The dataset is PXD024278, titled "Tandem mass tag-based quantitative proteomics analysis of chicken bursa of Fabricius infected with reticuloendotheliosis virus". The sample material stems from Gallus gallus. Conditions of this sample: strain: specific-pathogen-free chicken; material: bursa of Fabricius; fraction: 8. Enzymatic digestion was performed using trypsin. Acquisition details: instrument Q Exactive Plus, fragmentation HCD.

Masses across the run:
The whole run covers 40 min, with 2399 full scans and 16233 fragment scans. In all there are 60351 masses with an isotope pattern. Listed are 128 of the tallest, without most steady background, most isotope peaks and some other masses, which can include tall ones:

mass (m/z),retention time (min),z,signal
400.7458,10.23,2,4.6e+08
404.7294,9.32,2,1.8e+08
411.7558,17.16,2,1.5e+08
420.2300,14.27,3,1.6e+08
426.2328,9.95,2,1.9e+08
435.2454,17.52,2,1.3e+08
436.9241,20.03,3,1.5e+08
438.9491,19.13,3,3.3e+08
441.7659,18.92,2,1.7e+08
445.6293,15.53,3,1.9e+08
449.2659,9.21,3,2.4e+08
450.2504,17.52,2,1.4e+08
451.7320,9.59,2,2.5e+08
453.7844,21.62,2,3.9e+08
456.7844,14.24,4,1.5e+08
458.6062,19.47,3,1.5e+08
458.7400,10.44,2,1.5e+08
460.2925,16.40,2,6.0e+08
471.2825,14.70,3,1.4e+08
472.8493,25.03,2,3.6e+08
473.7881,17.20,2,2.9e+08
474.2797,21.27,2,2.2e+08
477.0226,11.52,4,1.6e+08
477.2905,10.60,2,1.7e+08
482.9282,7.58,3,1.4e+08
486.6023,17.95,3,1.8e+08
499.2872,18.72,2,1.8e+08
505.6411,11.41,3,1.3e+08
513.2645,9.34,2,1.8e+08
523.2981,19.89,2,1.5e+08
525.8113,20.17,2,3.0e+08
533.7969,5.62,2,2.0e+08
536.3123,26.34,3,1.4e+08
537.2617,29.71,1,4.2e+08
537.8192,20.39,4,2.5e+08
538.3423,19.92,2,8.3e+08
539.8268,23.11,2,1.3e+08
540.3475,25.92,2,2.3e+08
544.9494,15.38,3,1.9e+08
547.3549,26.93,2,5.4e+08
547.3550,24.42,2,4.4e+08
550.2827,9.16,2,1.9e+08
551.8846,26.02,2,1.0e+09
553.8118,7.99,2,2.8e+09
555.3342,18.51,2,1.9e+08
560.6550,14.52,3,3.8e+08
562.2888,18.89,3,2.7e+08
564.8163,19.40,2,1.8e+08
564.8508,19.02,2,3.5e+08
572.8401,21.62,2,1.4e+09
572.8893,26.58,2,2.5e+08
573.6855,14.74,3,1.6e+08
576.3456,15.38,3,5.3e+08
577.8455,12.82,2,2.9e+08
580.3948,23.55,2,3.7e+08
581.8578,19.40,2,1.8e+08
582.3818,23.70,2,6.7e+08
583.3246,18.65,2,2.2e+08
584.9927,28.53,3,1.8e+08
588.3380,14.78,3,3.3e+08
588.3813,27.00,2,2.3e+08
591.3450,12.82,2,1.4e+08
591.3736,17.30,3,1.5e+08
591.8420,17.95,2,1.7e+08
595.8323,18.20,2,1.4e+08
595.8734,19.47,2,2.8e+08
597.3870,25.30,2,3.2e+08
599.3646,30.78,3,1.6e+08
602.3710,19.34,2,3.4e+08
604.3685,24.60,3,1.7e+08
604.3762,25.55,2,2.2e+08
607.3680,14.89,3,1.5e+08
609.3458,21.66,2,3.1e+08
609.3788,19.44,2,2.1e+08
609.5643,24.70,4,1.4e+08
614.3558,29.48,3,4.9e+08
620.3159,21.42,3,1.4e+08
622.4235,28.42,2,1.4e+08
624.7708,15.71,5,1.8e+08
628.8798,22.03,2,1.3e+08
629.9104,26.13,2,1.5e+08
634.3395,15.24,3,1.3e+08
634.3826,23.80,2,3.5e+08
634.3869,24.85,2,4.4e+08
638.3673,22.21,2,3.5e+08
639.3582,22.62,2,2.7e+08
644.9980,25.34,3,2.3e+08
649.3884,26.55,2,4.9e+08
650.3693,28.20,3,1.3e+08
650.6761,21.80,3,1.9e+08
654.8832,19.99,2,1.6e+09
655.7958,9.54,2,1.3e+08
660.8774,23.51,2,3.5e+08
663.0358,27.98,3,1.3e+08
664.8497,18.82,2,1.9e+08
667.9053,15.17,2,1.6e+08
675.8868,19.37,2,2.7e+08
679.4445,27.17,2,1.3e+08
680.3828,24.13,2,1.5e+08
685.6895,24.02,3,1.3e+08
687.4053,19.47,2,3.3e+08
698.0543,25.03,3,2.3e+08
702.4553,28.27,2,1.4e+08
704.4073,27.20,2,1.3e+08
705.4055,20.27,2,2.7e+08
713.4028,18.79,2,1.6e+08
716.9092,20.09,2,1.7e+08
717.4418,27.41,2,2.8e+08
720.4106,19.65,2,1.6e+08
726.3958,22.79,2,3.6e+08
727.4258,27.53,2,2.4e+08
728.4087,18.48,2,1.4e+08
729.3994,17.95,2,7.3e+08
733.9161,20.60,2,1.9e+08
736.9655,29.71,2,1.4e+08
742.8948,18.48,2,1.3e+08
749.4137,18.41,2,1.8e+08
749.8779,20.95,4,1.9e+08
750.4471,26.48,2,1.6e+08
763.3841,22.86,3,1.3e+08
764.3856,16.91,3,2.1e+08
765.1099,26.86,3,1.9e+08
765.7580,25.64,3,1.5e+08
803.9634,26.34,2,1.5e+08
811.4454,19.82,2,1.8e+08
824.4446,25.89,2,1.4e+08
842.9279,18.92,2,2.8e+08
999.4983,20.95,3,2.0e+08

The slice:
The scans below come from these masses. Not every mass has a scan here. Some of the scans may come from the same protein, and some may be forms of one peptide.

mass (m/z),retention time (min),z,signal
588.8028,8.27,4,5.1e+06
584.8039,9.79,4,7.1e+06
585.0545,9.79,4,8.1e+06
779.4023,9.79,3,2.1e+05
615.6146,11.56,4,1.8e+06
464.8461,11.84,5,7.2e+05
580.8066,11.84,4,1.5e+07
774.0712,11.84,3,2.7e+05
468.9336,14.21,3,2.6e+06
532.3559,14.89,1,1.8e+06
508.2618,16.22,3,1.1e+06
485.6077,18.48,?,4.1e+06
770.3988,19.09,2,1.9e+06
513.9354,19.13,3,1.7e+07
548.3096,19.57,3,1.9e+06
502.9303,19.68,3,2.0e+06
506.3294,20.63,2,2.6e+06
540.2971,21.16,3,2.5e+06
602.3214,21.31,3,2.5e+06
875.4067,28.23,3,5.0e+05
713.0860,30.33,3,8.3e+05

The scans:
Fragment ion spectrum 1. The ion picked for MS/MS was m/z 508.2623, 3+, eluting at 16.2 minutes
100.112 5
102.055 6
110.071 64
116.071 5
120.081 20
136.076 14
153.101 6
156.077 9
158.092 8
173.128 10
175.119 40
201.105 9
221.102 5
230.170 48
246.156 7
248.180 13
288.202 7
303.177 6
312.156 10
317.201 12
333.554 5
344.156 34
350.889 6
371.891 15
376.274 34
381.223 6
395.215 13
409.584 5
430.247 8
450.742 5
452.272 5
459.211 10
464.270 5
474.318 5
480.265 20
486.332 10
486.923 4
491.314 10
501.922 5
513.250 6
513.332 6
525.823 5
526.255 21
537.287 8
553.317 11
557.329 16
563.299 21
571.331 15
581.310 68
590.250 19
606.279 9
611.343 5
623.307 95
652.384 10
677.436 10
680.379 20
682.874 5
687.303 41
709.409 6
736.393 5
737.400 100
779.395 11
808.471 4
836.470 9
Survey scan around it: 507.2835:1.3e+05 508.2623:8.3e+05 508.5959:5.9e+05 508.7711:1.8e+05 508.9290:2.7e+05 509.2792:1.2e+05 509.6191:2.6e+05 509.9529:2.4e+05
Best match: [TMT6plex]-SYTVGVPMM[Oxidation]HR (highly likely) or [TMT6plex]-SYTVGVPM[Oxidation]MHR (less likely)
Protein: Serpin H1 (SERPINH1, P13731)
Fragment matches for the first candidate:
b(5) 737.40
y(5)-CH4SO 623.31
b(3) 581.31
immonium H 110.07
cleaved tag 230.17
y(5) 687.30
y(1) 175.12
y(5)++ 344.16
b(3)-H2O 563.30
y(4)-CH4SO 526.26
b(4) 680.38
b(2) 480.27
y(4) 590.25
immonium Y 136.08
y(3)-CH4SO 395.22
b(1) 317.20
y(7)-CH4SO 779.40
a(3) 553.32
a(4) 652.38
y(5)-CH4SO++ 312.16
y(3) 459.21
b(6) 836.47
y(1)-NH3 158.09
y(9)-H2O++ 513.25
a(5) 709.41
a(2) 452.27
a(6) 808.47

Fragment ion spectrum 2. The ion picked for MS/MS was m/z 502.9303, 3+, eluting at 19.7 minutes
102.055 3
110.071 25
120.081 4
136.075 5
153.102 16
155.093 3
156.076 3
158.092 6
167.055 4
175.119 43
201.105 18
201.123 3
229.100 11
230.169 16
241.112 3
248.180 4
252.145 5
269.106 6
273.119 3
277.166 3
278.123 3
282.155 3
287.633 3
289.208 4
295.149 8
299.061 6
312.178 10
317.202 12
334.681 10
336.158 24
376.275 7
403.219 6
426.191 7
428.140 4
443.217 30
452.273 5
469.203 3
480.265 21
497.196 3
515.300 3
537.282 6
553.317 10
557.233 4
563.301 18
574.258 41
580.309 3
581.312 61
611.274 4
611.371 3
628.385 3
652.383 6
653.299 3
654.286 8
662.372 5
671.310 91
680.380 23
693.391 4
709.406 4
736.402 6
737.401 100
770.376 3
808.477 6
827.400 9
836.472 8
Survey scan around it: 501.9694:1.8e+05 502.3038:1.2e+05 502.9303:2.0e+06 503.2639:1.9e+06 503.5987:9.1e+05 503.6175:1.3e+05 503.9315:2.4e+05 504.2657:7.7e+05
Against scan 1, the neutral mass is about 16.00 Da lighter. Shared peaks include scan 1's b(1), b(2), b(3), b(4), b(5), b(6) and y(1). Moved by the same mass, divided by the ion's charge: scan 1's y(3) to 443.22, y(4) to 574.26, y(5) to 671.31, y(5)++ to 336.16.
Best match: [TMT6plex]-SYTVGVPMMHR (almost certain)
Protein: Serpin H1 (SERPINH1, P13731)
Fragment matches:
b(5) 737.40
y(5) 671.31
b(3) 581.31
y(1) 175.12
y(4) 574.26
y(3) 443.22
immonium H 110.07
y(5)++ 336.16
b(4) 680.38
b(2) 480.27
b(3)-H2O 563.30
PM-CO internal 201.11
cleaved tag 230.17
b(1) 317.20
PM internal 229.10
a(3) 553.32
y(2) 312.18
y(7) 827.40
y(5)-NH3 654.29
y(2)-NH3 295.15
b(6) 836.47
y(3)-NH3 426.19
MH internal 269.11
a(6) 808.48
a(4) 652.38
y(1)-NH3 158.09
a(2) 452.27
immonium Y 136.08
b(4)-H2O 662.37
a(5) 709.41
y(4)-NH3 557.23
a(1) 289.21
y(6) 770.38
PMMH internal 497.20
y(4)++ 287.63
TV internal 201.12
MH-CO internal 241.11

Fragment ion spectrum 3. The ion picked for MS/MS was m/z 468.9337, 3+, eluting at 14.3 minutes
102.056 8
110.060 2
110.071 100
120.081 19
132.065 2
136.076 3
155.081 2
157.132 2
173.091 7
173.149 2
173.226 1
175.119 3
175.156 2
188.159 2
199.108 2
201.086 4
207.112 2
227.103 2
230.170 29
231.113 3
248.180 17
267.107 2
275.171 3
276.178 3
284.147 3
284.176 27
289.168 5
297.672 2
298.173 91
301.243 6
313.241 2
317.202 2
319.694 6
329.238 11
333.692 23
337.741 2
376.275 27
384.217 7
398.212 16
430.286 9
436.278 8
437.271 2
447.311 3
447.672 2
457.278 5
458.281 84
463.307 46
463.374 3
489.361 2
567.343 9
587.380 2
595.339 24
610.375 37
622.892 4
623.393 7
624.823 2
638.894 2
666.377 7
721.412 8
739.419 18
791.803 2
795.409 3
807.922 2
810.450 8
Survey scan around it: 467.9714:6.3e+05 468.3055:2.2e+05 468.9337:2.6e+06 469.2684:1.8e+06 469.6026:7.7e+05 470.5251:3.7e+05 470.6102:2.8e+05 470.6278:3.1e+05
Best match: [TMT6plex]-VEHAEFSK[TMT6plex] (almost certain)
Protein: Gelsolin (GSN, O93510)
Fragment matches:
immonium H 110.07
b(3)++ 298.17
b(2) 458.28
y(2) 463.31
y(3) 610.38
cleaved tag 230.17
y(1) 376.28
b(3) 595.34
b(4)++ 333.69
immonium F 120.08
y(4) 739.42
b(5)++ 398.21
b(1) 329.24
a(2) 430.29
a(3) 567.34
y(4)-H2O 721.41
y(5) 810.45
immonium E 102.06
AE-CO internal 173.09
b(4) 666.38
a(1) 301.24
b(3)-H2O++ 289.17
AE internal 201.09
EH internal 267.11

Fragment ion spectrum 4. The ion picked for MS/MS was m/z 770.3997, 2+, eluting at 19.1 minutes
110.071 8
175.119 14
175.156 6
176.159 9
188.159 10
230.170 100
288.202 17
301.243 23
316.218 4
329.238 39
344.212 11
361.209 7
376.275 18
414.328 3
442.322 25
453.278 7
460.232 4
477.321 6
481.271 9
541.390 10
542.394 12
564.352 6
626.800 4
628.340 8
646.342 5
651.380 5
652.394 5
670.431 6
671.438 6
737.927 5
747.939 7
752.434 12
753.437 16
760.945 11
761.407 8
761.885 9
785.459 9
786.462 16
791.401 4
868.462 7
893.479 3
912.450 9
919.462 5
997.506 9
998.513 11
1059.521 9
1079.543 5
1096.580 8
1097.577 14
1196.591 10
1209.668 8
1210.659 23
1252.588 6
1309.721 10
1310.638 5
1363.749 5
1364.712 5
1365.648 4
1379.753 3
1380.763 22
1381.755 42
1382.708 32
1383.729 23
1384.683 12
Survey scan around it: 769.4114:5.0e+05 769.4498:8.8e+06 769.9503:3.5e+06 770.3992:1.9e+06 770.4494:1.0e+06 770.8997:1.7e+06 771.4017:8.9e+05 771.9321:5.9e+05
Best match: [TMT6plex]-NHFYQFGEIR (almost certain)
Protein: Pre-mRNA-splicing factor RBM22 (RBM22, Q5ZM16)
Fragment matches:
cleaved tag 230.17
y(2) 288.20
y(1) 175.12
b(1) 344.21
y(9) 1196.59
y(8) 1059.52
y(7) 912.45
b(2) 481.27
prec-NH3++ 761.89
immonium H 110.07
b(3) 628.34
a(2) 453.28
b(8) 1252.59
b(5) 919.46
a(1) 316.22
b(4) 791.40
b(8)++ 626.80
b(5)++ 460.23
Probably co-isolated: [TMT6plex]-VLVEDTSSTK[TMT6plex], 2+, precursor 768.95. Ions: y(1) 376.28, b(2) 442.32, y(2) 477.32, b(3) 541.39, y(3) 564.35, b(4) 670.43, y(5) 752.43, b(5) 785.46

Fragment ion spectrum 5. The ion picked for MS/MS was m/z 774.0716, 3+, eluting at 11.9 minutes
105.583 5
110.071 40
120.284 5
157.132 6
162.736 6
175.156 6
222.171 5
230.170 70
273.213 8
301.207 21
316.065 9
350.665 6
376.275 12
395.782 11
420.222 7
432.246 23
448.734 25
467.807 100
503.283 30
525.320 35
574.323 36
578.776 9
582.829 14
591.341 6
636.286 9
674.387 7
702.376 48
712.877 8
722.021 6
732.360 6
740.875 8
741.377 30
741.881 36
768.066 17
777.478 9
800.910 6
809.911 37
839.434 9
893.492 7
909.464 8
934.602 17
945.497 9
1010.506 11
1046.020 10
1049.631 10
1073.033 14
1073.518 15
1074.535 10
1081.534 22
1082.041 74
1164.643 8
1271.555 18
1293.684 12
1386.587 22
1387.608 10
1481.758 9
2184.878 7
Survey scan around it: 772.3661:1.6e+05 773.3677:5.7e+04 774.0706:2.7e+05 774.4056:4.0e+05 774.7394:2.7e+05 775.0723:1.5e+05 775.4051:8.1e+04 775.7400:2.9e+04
Best match: [TMT6plex]-AMAAQHGMEDDGSGK[TMT6plex]K[TMT6plex] (almost certain)
Protein: Gelsolin (GSN, O93510)
Fragment matches:
y(5)++ 467.81
cleaved tag 230.17
b(5) 702.38
immonium H 110.07
y(11)++ 809.91
b(4) 574.32
y(10)++ 13C 741.88
y(6)++ 525.32
b(3) 503.28
y(10)++ 741.38
b(7)++ 448.73
b(2) 432.25
b(11) 1386.59
b(1) 301.21
b(10) 1271.56
y(5) 934.60
prec-H2O+++ 768.07
y(7)++ 582.83
y(8) 1293.68
y(1) 376.28
y(3)++ 395.78
y(15)++ 1010.51
y(6) 1049.63
b(6) 839.43
b(9)++ 578.78
y(10) 1481.76
b(10)++ 636.29
y(13)++ 909.46
a(1) 273.21
y(7) 1164.64
y(9)++ 712.88
b(6)++ 420.22
a(5) 674.39
y(11)-H2O++ 800.91

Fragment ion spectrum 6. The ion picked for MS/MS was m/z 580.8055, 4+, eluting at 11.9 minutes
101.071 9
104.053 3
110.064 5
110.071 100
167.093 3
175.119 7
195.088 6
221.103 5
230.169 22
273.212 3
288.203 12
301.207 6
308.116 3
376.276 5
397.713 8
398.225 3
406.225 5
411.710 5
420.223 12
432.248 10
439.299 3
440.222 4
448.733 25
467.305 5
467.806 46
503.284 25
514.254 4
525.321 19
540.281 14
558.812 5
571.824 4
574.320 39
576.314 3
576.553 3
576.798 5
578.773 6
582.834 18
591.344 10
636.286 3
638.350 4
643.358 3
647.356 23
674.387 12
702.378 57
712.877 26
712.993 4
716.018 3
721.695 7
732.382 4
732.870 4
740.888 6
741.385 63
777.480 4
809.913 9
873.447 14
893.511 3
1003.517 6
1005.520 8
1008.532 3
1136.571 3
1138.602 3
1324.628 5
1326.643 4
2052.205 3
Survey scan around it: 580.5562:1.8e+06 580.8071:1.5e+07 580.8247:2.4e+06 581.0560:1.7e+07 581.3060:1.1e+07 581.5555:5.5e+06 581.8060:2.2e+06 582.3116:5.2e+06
Same neutral mass as scan 5, at another charge and at about the same time. Shared peaks include scan 5's b(10)++, y(1), y(5)++, y(6)++, y(7)++, y(9)++, y(10)++ and y(11)++.
Best match: [TMT6plex]-AMAAQHGMEDDGSGK[TMT6plex]K[TMT6plex] (almost certain)
Protein: Gelsolin (GSN, O93510)
Fragment matches:
immonium H 110.07
y(10)++ 741.39
b(5) 702.38
y(5)++ 467.81
b(4) 574.32
y(9)++ 712.88
b(3) 503.28
b(7)++ 448.73
y(8)++ 647.36
cleaved tag 230.17
y(6)++ 525.32
y(7)++ 582.83
y(11)+++ 540.28
b(6)++ 420.22
a(5) 674.39
b(2) 432.25
immonium Q 101.07
y(11)++ 809.91
HG internal 195.09
b(1) 301.21
b(9)++ 578.77
b(6)-NH3++ 411.71
y(1) 376.28
b(7)-NH3++ 440.22
y(8)-H2O++ 638.35
y(10)-NH3++ 732.87
y(10)-H2O++ 732.38
b(8)++ 514.25
a(1) 273.21
y(4)++ 439.30
immonium M 104.05
b(10)++ 636.29
HG-CO internal 167.09
prec-NH3++++ 576.55

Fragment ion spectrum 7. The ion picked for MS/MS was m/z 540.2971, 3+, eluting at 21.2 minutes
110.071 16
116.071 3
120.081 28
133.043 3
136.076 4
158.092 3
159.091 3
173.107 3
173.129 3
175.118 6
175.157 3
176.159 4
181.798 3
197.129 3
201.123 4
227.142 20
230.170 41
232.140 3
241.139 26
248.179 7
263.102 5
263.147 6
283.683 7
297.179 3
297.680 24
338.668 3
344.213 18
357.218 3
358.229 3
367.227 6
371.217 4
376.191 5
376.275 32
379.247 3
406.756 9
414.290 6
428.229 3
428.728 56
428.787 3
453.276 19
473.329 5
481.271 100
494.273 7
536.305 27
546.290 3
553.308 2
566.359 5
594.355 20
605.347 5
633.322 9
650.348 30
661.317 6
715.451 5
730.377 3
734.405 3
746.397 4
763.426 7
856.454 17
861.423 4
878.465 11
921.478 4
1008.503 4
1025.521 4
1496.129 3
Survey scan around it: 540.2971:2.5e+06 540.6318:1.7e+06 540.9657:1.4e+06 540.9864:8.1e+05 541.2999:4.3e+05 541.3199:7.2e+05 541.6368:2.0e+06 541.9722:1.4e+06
Best match: [TMT6plex]-NHLFDLNC[Carbamidomethyl]K[TMT6plex] (almost certain)
Protein: PHD finger protein 3 (PHF3, A0A8V0X5R8)
Fragment matches:
b(2) 481.27
b(5)++ 428.73
cleaved tag 230.17
y(1) 376.28
y(3) 650.35
immonium F 120.08
y(2) 536.31
b(2)++ 241.14
b(3)++ 297.68
b(3) 594.36
a(2) 453.28
b(1) 344.21
b(5) 856.45
immonium H 110.07
y(5) 878.47
y(3)-NH3 633.32
y(4) 763.43
FD internal 263.10
a(3) 566.36
b(4)++ 371.22
y(5)-NH3 861.42
y(6)-NH3 1008.50
y(4)-NH3 746.40
y(6) 1025.52
immonium C(cam) 133.04

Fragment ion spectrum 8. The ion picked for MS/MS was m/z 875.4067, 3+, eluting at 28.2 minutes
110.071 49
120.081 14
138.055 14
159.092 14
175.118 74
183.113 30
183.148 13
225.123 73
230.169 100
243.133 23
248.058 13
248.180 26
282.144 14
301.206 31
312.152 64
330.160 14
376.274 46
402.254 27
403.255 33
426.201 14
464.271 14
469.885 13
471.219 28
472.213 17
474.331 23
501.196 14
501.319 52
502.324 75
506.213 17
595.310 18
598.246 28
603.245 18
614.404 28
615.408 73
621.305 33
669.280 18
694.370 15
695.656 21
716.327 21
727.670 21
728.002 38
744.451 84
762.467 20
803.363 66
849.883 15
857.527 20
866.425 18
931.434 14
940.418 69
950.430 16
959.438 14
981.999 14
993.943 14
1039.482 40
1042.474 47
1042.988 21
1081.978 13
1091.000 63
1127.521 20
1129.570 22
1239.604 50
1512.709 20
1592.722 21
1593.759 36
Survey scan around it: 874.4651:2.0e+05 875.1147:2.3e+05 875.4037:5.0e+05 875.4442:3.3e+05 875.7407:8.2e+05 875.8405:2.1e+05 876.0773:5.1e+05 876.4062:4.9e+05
Best match: [Acetyl]-SISNPPSSNDAC[Carbamidomethyl]LSIVHSLMC[Carbamidomethyl]HR (almost certain)
Protein: Mothers against decapentaplegic homolog (SMAD4, A0A8V0YGB2)
Fragment matches:
y(1) 175.12
b(2)-H2O 225.12
y(7) 940.42
y(6) 803.36
b(3)-H2O 312.15
y(19)++ 1091.00
y(10) 1239.60
immonium H 110.07
y(18)++ 1042.47
y(8) 1039.48
PPSSND internal 598.25
b(2) 243.13
y(5) 716.33
y(12) 1512.71
y(4) 603.25
y(3) 472.21
y(16)++ 950.43
y(14)++ 849.88
PPS internal 282.14
b(3) 330.16
b(4)-H2O 426.20
y(17)++ 993.94
y(19)-H2O++ 1081.98

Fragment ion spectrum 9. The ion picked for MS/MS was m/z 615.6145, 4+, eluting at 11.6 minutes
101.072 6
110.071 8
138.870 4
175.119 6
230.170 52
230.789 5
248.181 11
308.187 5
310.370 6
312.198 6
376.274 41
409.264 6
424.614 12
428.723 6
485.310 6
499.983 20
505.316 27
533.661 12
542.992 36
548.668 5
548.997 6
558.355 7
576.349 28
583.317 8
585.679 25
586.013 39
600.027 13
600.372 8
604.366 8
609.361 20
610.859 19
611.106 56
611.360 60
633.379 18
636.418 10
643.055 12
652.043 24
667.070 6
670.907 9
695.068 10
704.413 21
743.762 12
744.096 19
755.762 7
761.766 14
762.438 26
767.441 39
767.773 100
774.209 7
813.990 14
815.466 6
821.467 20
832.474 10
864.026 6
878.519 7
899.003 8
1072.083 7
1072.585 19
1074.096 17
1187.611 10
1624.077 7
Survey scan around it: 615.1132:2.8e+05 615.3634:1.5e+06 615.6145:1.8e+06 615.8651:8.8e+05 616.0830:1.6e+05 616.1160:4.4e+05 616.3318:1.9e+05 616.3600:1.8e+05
Best match: [TMT6plex]-TEK[TMT6plex]PK[TMT6plex]PEEQAQEK[TMT6plex] selected as M+1 (almost certain)
Protein: PHD finger protein 3 (PHF3, A0A8V0X5R8)
Fragment matches:
prec-NH3++++ 13C 611.36
prec-NH3++++ 611.11
cleaved tag 230.17
y(1) 376.27
b(9)+++ 13C 586.01
b(8)+++ 542.99
y(2) 505.32
b(9)+++ 585.68
b(11)+++ 652.04
y(4) 704.41
b(10)+++ 609.36
b(7)+++ 499.98
y(10)++ 821.47
prec-H2O++++ 610.86
y(3) 633.38
b(8)++ 813.99
b(5)+++ 424.61
y(5) 832.47
b(12)+++ 695.07
y(8) 1187.61
b(5)++ 636.42
b(3)++ 409.26
y(11)+++ 667.07
immonium Q 101.07
y(3)-H2O++ 308.19

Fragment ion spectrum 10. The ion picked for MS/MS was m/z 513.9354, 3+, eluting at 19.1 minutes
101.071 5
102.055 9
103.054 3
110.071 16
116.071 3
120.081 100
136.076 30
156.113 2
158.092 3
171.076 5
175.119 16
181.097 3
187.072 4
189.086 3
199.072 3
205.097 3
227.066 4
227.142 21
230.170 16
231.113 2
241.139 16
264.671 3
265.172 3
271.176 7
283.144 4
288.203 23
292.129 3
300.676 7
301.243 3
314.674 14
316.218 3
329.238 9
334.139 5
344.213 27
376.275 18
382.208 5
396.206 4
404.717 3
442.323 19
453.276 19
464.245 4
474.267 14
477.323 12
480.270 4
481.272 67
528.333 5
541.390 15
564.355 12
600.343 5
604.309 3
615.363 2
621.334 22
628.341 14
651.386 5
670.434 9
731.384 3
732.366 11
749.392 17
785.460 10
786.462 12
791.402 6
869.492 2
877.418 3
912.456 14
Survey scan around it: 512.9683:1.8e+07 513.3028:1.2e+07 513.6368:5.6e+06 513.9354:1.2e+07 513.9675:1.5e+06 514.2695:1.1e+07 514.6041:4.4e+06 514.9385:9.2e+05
The same neutral mass as scan 4, at another charge and at about the same time. Shared peaks include scan 4's b(1), b(2), b(3), b(4), y(1), y(2) and y(7).
Best match: [TMT6plex]-NHFYQFGEIR (almost certain)
Protein: Pre-mRNA-splicing factor RBM22 (RBM22, Q5ZM16)
Fragment matches:
immonium F 120.08
b(2) 481.27
immonium Y 136.08
b(1) 344.21
y(2) 288.20
y(5) 621.33
a(2) 453.28
y(6) 749.39
b(2)++ 241.14
immonium H 110.07
cleaved tag 230.17
y(1) 175.12
y(7) 912.46
b(3)++ 314.67
b(3) 628.34
y(4) 474.27
y(6)-NH3 732.37
immonium E 102.06
y(2)-NH3 271.18
b(4) 791.40
immonium Q 101.07
a(3) 600.34
FGE internal 334.14
GE internal 187.07
b(4)++ 396.21
b(2)-NH3 464.25
a(1) 316.22
y(1)-NH3 158.09
YQ internal 292.13
y(6)-H2O 731.38
FG internal 205.10
y(5)-NH3 604.31

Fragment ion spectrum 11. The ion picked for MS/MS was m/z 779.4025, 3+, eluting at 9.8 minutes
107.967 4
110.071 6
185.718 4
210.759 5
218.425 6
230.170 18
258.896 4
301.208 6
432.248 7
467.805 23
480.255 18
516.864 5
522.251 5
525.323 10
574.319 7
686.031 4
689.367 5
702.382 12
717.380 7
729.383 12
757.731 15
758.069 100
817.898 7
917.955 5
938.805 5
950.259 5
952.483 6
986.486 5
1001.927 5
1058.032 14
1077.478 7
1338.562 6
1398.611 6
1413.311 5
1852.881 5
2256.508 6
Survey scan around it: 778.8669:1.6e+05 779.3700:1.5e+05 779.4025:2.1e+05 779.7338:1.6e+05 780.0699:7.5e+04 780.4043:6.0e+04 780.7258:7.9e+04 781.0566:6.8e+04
Against scan 5, this peptide measures about 15.99 Da heavier. The peaks in common include that scan's b(1), b(2), b(4), b(5), y(5)++ and y(6)++.
Best match: [TMT6plex]-AMAAQHGM[Oxidation]EDDGSGK[TMT6plex]K[TMT6plex] (highly likely)
Protein: Gelsolin (GSN, O93510)
Fragment matches:
prec-CH4SO+++ 758.07
y(5)++ 467.81
cleaved tag 230.17
b(5) 702.38
y(6)++ 525.32
b(4) 574.32
b(2) 432.25
immonium H 110.07
b(1) 301.21
b(8)++ 522.25

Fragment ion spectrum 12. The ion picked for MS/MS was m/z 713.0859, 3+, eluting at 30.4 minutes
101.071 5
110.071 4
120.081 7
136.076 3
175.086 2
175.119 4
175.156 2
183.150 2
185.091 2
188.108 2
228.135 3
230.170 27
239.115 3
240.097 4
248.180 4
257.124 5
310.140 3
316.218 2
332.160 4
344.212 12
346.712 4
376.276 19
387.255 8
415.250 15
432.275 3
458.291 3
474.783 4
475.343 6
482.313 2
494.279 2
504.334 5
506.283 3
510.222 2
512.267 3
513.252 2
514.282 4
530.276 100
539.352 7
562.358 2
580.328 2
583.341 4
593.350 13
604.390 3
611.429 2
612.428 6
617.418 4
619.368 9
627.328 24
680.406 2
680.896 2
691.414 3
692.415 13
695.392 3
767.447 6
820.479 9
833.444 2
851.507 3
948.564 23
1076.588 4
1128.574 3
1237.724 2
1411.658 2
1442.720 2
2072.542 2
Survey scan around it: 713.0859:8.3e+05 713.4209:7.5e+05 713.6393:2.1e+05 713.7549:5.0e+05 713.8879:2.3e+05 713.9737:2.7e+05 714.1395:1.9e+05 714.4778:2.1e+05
Best match: [TMT6plex]-YTVVQQQIPSFLQK[TMT6plex] (almost certain)
Protein: Gamma-tubulin complex component (TUBGCP2, A0A8V0ZR76)
Fragment matches:
cleaved tag 230.17
y(6) 948.56
y(1) 376.28
b(4) 692.42
b(3) 593.35
b(5) 820.48
immonium F 120.08
y(2) 504.33
immonium Q 101.07
y(3) 617.42
y(6)++ 474.78
b(7) 1076.59
PSF internal 332.16
immonium Y 136.08
y(5) 851.51
b(2) 494.28

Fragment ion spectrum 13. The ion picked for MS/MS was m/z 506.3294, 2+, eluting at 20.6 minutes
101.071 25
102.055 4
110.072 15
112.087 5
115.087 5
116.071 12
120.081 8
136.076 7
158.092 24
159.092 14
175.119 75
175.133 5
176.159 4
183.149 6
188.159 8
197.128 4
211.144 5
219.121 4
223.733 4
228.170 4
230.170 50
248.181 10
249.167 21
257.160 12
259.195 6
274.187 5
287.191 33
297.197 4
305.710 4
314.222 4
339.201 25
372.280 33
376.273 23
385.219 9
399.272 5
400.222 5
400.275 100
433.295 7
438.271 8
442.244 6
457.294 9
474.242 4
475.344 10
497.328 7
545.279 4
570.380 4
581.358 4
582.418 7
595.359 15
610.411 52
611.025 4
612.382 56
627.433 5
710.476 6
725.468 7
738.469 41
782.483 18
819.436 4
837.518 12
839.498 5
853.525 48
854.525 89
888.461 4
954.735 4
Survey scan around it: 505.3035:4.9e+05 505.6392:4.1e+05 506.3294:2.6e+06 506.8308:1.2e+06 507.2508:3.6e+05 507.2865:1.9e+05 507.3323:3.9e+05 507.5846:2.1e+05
Best match: [TMT6plex]-GLPIQVR (about even) or [TMT6plex]-GIPLQVR (less likely)
Protein: Pre-mRNA-splicing factor RBM22 (RBM22, Q5ZM16)
Fragment matches for the first candidate:
b(2) 400.28
y(1) 175.12
y(5) 612.38
b(4) 610.41
cleaved tag 230.17
b(5) 738.47
b(1) 287.19
a(2) 372.28
PIQ internal 339.20
immonium Q 101.07
y(1)-NH3 158.09
y(5)-NH3 595.36
y(2)-NH3 257.16
y(3)-NH3 385.22
PIQV internal 438.27
y(6) 725.47
a(4) 582.42
b(3) 497.33
a(1) 259.20
LP-CO internal 183.15
a(5) 710.48
immonium R-NH3 112.09
LP internal 211.14
y(2) 274.19

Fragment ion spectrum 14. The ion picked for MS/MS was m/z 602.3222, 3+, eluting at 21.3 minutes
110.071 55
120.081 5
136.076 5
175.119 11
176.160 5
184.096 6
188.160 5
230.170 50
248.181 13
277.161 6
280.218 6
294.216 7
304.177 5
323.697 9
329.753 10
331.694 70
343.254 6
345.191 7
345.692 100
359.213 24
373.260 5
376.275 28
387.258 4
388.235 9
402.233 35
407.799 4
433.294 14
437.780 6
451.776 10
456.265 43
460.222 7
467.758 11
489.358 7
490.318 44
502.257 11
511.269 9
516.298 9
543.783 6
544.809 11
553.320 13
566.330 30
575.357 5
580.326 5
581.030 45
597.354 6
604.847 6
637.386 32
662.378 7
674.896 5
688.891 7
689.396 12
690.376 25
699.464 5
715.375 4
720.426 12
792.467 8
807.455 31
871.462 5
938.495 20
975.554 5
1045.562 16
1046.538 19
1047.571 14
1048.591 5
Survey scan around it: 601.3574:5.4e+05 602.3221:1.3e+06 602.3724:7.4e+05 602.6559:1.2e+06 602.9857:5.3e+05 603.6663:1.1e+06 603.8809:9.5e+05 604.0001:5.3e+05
Best match: [TMT6plex]-EPPHLMSM[Oxidation]FGGK[TMT6plex] (almost certain)
Protein: Gelsolin (GSN, O93510)
Fragment matches:
b(4)++ 345.69
immonium H 110.07
cleaved tag 230.17
y(3) 490.32
b(2) 456.27
b(5)++ 402.23
y(4) 637.39
y(6)-CH4SO 807.46
y(1) 376.28
b(4) 690.38
b(1) 359.21
y(7)-CH4SO 938.50
y(2) 433.29
b(3) 553.32
y(5)-CH4SO 720.43
b(6)++ 467.76
b(7)++ 511.27
a(4) 662.38
y(6) 871.46
immonium F 120.08

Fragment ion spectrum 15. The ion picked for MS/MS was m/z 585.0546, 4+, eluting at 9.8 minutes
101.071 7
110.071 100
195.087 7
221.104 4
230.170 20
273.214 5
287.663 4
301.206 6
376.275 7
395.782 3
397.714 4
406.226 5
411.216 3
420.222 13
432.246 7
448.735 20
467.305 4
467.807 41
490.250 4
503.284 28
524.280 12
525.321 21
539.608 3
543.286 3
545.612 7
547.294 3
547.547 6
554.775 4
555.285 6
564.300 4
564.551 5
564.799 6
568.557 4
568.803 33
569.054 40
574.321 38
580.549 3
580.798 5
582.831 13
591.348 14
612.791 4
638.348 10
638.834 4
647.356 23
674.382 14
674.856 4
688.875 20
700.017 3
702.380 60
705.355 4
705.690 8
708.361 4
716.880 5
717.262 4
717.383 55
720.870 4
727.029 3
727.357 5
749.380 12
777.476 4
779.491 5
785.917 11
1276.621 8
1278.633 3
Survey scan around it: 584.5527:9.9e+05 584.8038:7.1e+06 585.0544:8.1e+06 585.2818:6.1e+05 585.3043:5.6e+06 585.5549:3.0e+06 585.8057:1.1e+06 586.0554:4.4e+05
Best match: [TMT6plex]-AMAAQHGM[Oxidation]EDDGSGK[TMT6plex]K[TMT6plex] selected as M+1 (almost certain)
Protein: Gelsolin (GSN, O93510)
Fragment matches:
immonium H 110.07
b(5) 702.38
y(10)-CH4SO++ 717.38
y(5)++ 467.81
prec-CH4SO++++ 13C 569.05
b(4) 574.32
prec-CH4SO++++ 568.80
b(3) 503.28
y(8)++ 647.36
y(6)++ 525.32
cleaved tag 230.17
b(7)++ 448.74
y(9)-CH4SO++ 688.88
a(5) 674.38
b(6)++ 420.22
y(7)++ 582.83
y(10)++ 749.38
y(8)-H2O++ 638.35
y(1) 376.28
b(2) 432.25
immonium Q 101.07
HG internal 195.09
y(11)+++ 545.61
b(1) 301.21
prec-NH3++++ 13C 580.80
a(1) 273.21
y(9)++ 720.87
y(8)-NH3++ 638.83
y(3)++ 395.78
b(6)-H2O++ 411.22
prec-NH3++++ 580.55

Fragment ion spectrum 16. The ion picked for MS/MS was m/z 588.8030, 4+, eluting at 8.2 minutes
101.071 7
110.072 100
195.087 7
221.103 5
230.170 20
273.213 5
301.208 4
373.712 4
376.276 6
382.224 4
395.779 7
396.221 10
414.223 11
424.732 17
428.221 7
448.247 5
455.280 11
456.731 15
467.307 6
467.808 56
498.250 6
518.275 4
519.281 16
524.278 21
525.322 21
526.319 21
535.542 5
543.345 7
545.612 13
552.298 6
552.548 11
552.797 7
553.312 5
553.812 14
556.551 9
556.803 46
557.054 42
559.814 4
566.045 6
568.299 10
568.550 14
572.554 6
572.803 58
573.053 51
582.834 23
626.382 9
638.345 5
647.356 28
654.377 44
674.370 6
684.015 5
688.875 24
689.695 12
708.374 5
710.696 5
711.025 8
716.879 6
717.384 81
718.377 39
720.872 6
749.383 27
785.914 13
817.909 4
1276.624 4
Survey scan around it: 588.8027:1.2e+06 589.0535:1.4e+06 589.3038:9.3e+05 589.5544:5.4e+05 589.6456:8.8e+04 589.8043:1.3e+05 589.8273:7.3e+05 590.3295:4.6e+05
Against scan 11, this peptide measures about 16.00 Da heavier. Recurring here: scan 11's b(1), y(5)++ and y(6)++. Shifted by that mass: that scan's b(2) to 448.25, b(5) to 718.38.
Best match: [TMT6plex]-AM[Oxidation]AAQHGM[Oxidation]EDDGSGK[TMT6plex]K[TMT6plex] (almost certain)
Protein: Gelsolin (GSN, O93510)
Fragment matches:
immonium H 110.07
y(10)-CH4SO++ 717.38
prec-CH4SO++++ 572.80
y(5)++ 467.81
prec-CH4SO++++ 13C 573.05
b(5)-CH4SO 654.38
b(5) 718.38
y(8)++ 647.36
y(10)++ 749.38
y(9)-CH4SO++ 688.88
y(7)++ 582.83
y(6)++ 525.32
b(4)-CH4SO 526.32
cleaved tag 230.17
b(3) 519.28
b(7)++ 456.73
y(11)-CH4SO++ 785.91
y(11)+++ 545.61
b(3)-CH4SO 455.28
b(6)++ 428.22
immonium Q 101.07
y(3)++ 395.78
y(1) 376.28
y(9)++ 720.87
y(8)-H2O++ 638.35
a(1) 273.21
b(2) 448.25
b(1) 301.21
y(11)++ 817.91

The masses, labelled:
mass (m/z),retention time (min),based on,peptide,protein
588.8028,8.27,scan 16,[TMT6plex]-AM[Oxidation]AAQHGM[Oxidation]EDDGSGK[TMT6plex]K[TMT6plex],GSN
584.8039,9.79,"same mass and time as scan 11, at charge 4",[TMT6plex]-AMAAQHGM[Oxidation]EDDGSGK[TMT6plex]K[TMT6plex],GSN
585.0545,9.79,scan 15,[TMT6plex]-AMAAQHGM[Oxidation]EDDGSGK[TMT6plex]K[TMT6plex] selected as M+1,GSN
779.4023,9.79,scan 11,[TMT6plex]-AMAAQHGM[Oxidation]EDDGSGK[TMT6plex]K[TMT6plex],GSN
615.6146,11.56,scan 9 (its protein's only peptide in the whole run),[TMT6plex]-TEK[TMT6plex]PK[TMT6plex]PEEQAQEK[TMT6plex] selected as M+1,PHF3 (rests on one peptide)
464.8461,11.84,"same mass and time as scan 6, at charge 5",[TMT6plex]-AMAAQHGMEDDGSGK[TMT6plex]K[TMT6plex],GSN
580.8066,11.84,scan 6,[TMT6plex]-AMAAQHGMEDDGSGK[TMT6plex]K[TMT6plex],GSN
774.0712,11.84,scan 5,[TMT6plex]-AMAAQHGMEDDGSGK[TMT6plex]K[TMT6plex],GSN
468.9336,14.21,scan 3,[TMT6plex]-VEHAEFSK[TMT6plex],GSN
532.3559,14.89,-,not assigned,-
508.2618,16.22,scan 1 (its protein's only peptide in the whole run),[TMT6plex]-SYTVGVPMM[Oxidation]HR (site uncertain),SERPINH1 (rests on one peptide)
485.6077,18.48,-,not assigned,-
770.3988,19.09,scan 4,[TMT6plex]-NHFYQFGEIR,RBM22
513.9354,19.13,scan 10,[TMT6plex]-NHFYQFGEIR,RBM22
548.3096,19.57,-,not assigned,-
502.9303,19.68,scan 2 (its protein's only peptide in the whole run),[TMT6plex]-SYTVGVPMMHR,SERPINH1 (rests on one peptide)
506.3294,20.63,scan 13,[TMT6plex]-GLPIQVR (I or L uncertain),RBM22
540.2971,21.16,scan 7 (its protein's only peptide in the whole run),[TMT6plex]-NHLFDLNC[Carbamidomethyl]K[TMT6plex],PHF3 (rests on one peptide)
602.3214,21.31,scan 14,[TMT6plex]-EPPHLMSM[Oxidation]FGGK[TMT6plex],GSN
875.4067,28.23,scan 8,[Acetyl]-SISNPPSSNDAC[Carbamidomethyl]LSIVHSLMC[Carbamidomethyl]HR,SMAD4
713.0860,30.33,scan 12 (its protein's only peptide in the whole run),[TMT6plex]-YTVVQQQIPSFLQK[TMT6plex],TUBGCP2 (rests on one peptide)

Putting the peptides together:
- Scans 3, 5, 6, 11, 14, 15 and 16: 3 peptides of Gelsolin (GSN, O93510). These scans cover residues 50-57, 428-443 and 527-538 of its 778 residues.
- Scans 4, 10 and 13: 2 peptides of Pre-mRNA-splicing factor RBM22 (RBM22, Q5ZM16). These scans cover residues 91-97 and 250-259 of its 420 residues.
- Scans 7 and 9: 2 peptides of PHD finger protein 3 (PHF3, A0A8V0X5R8). These scans cover residues 1135-1143 and 2036-2048 of its 2082 residues.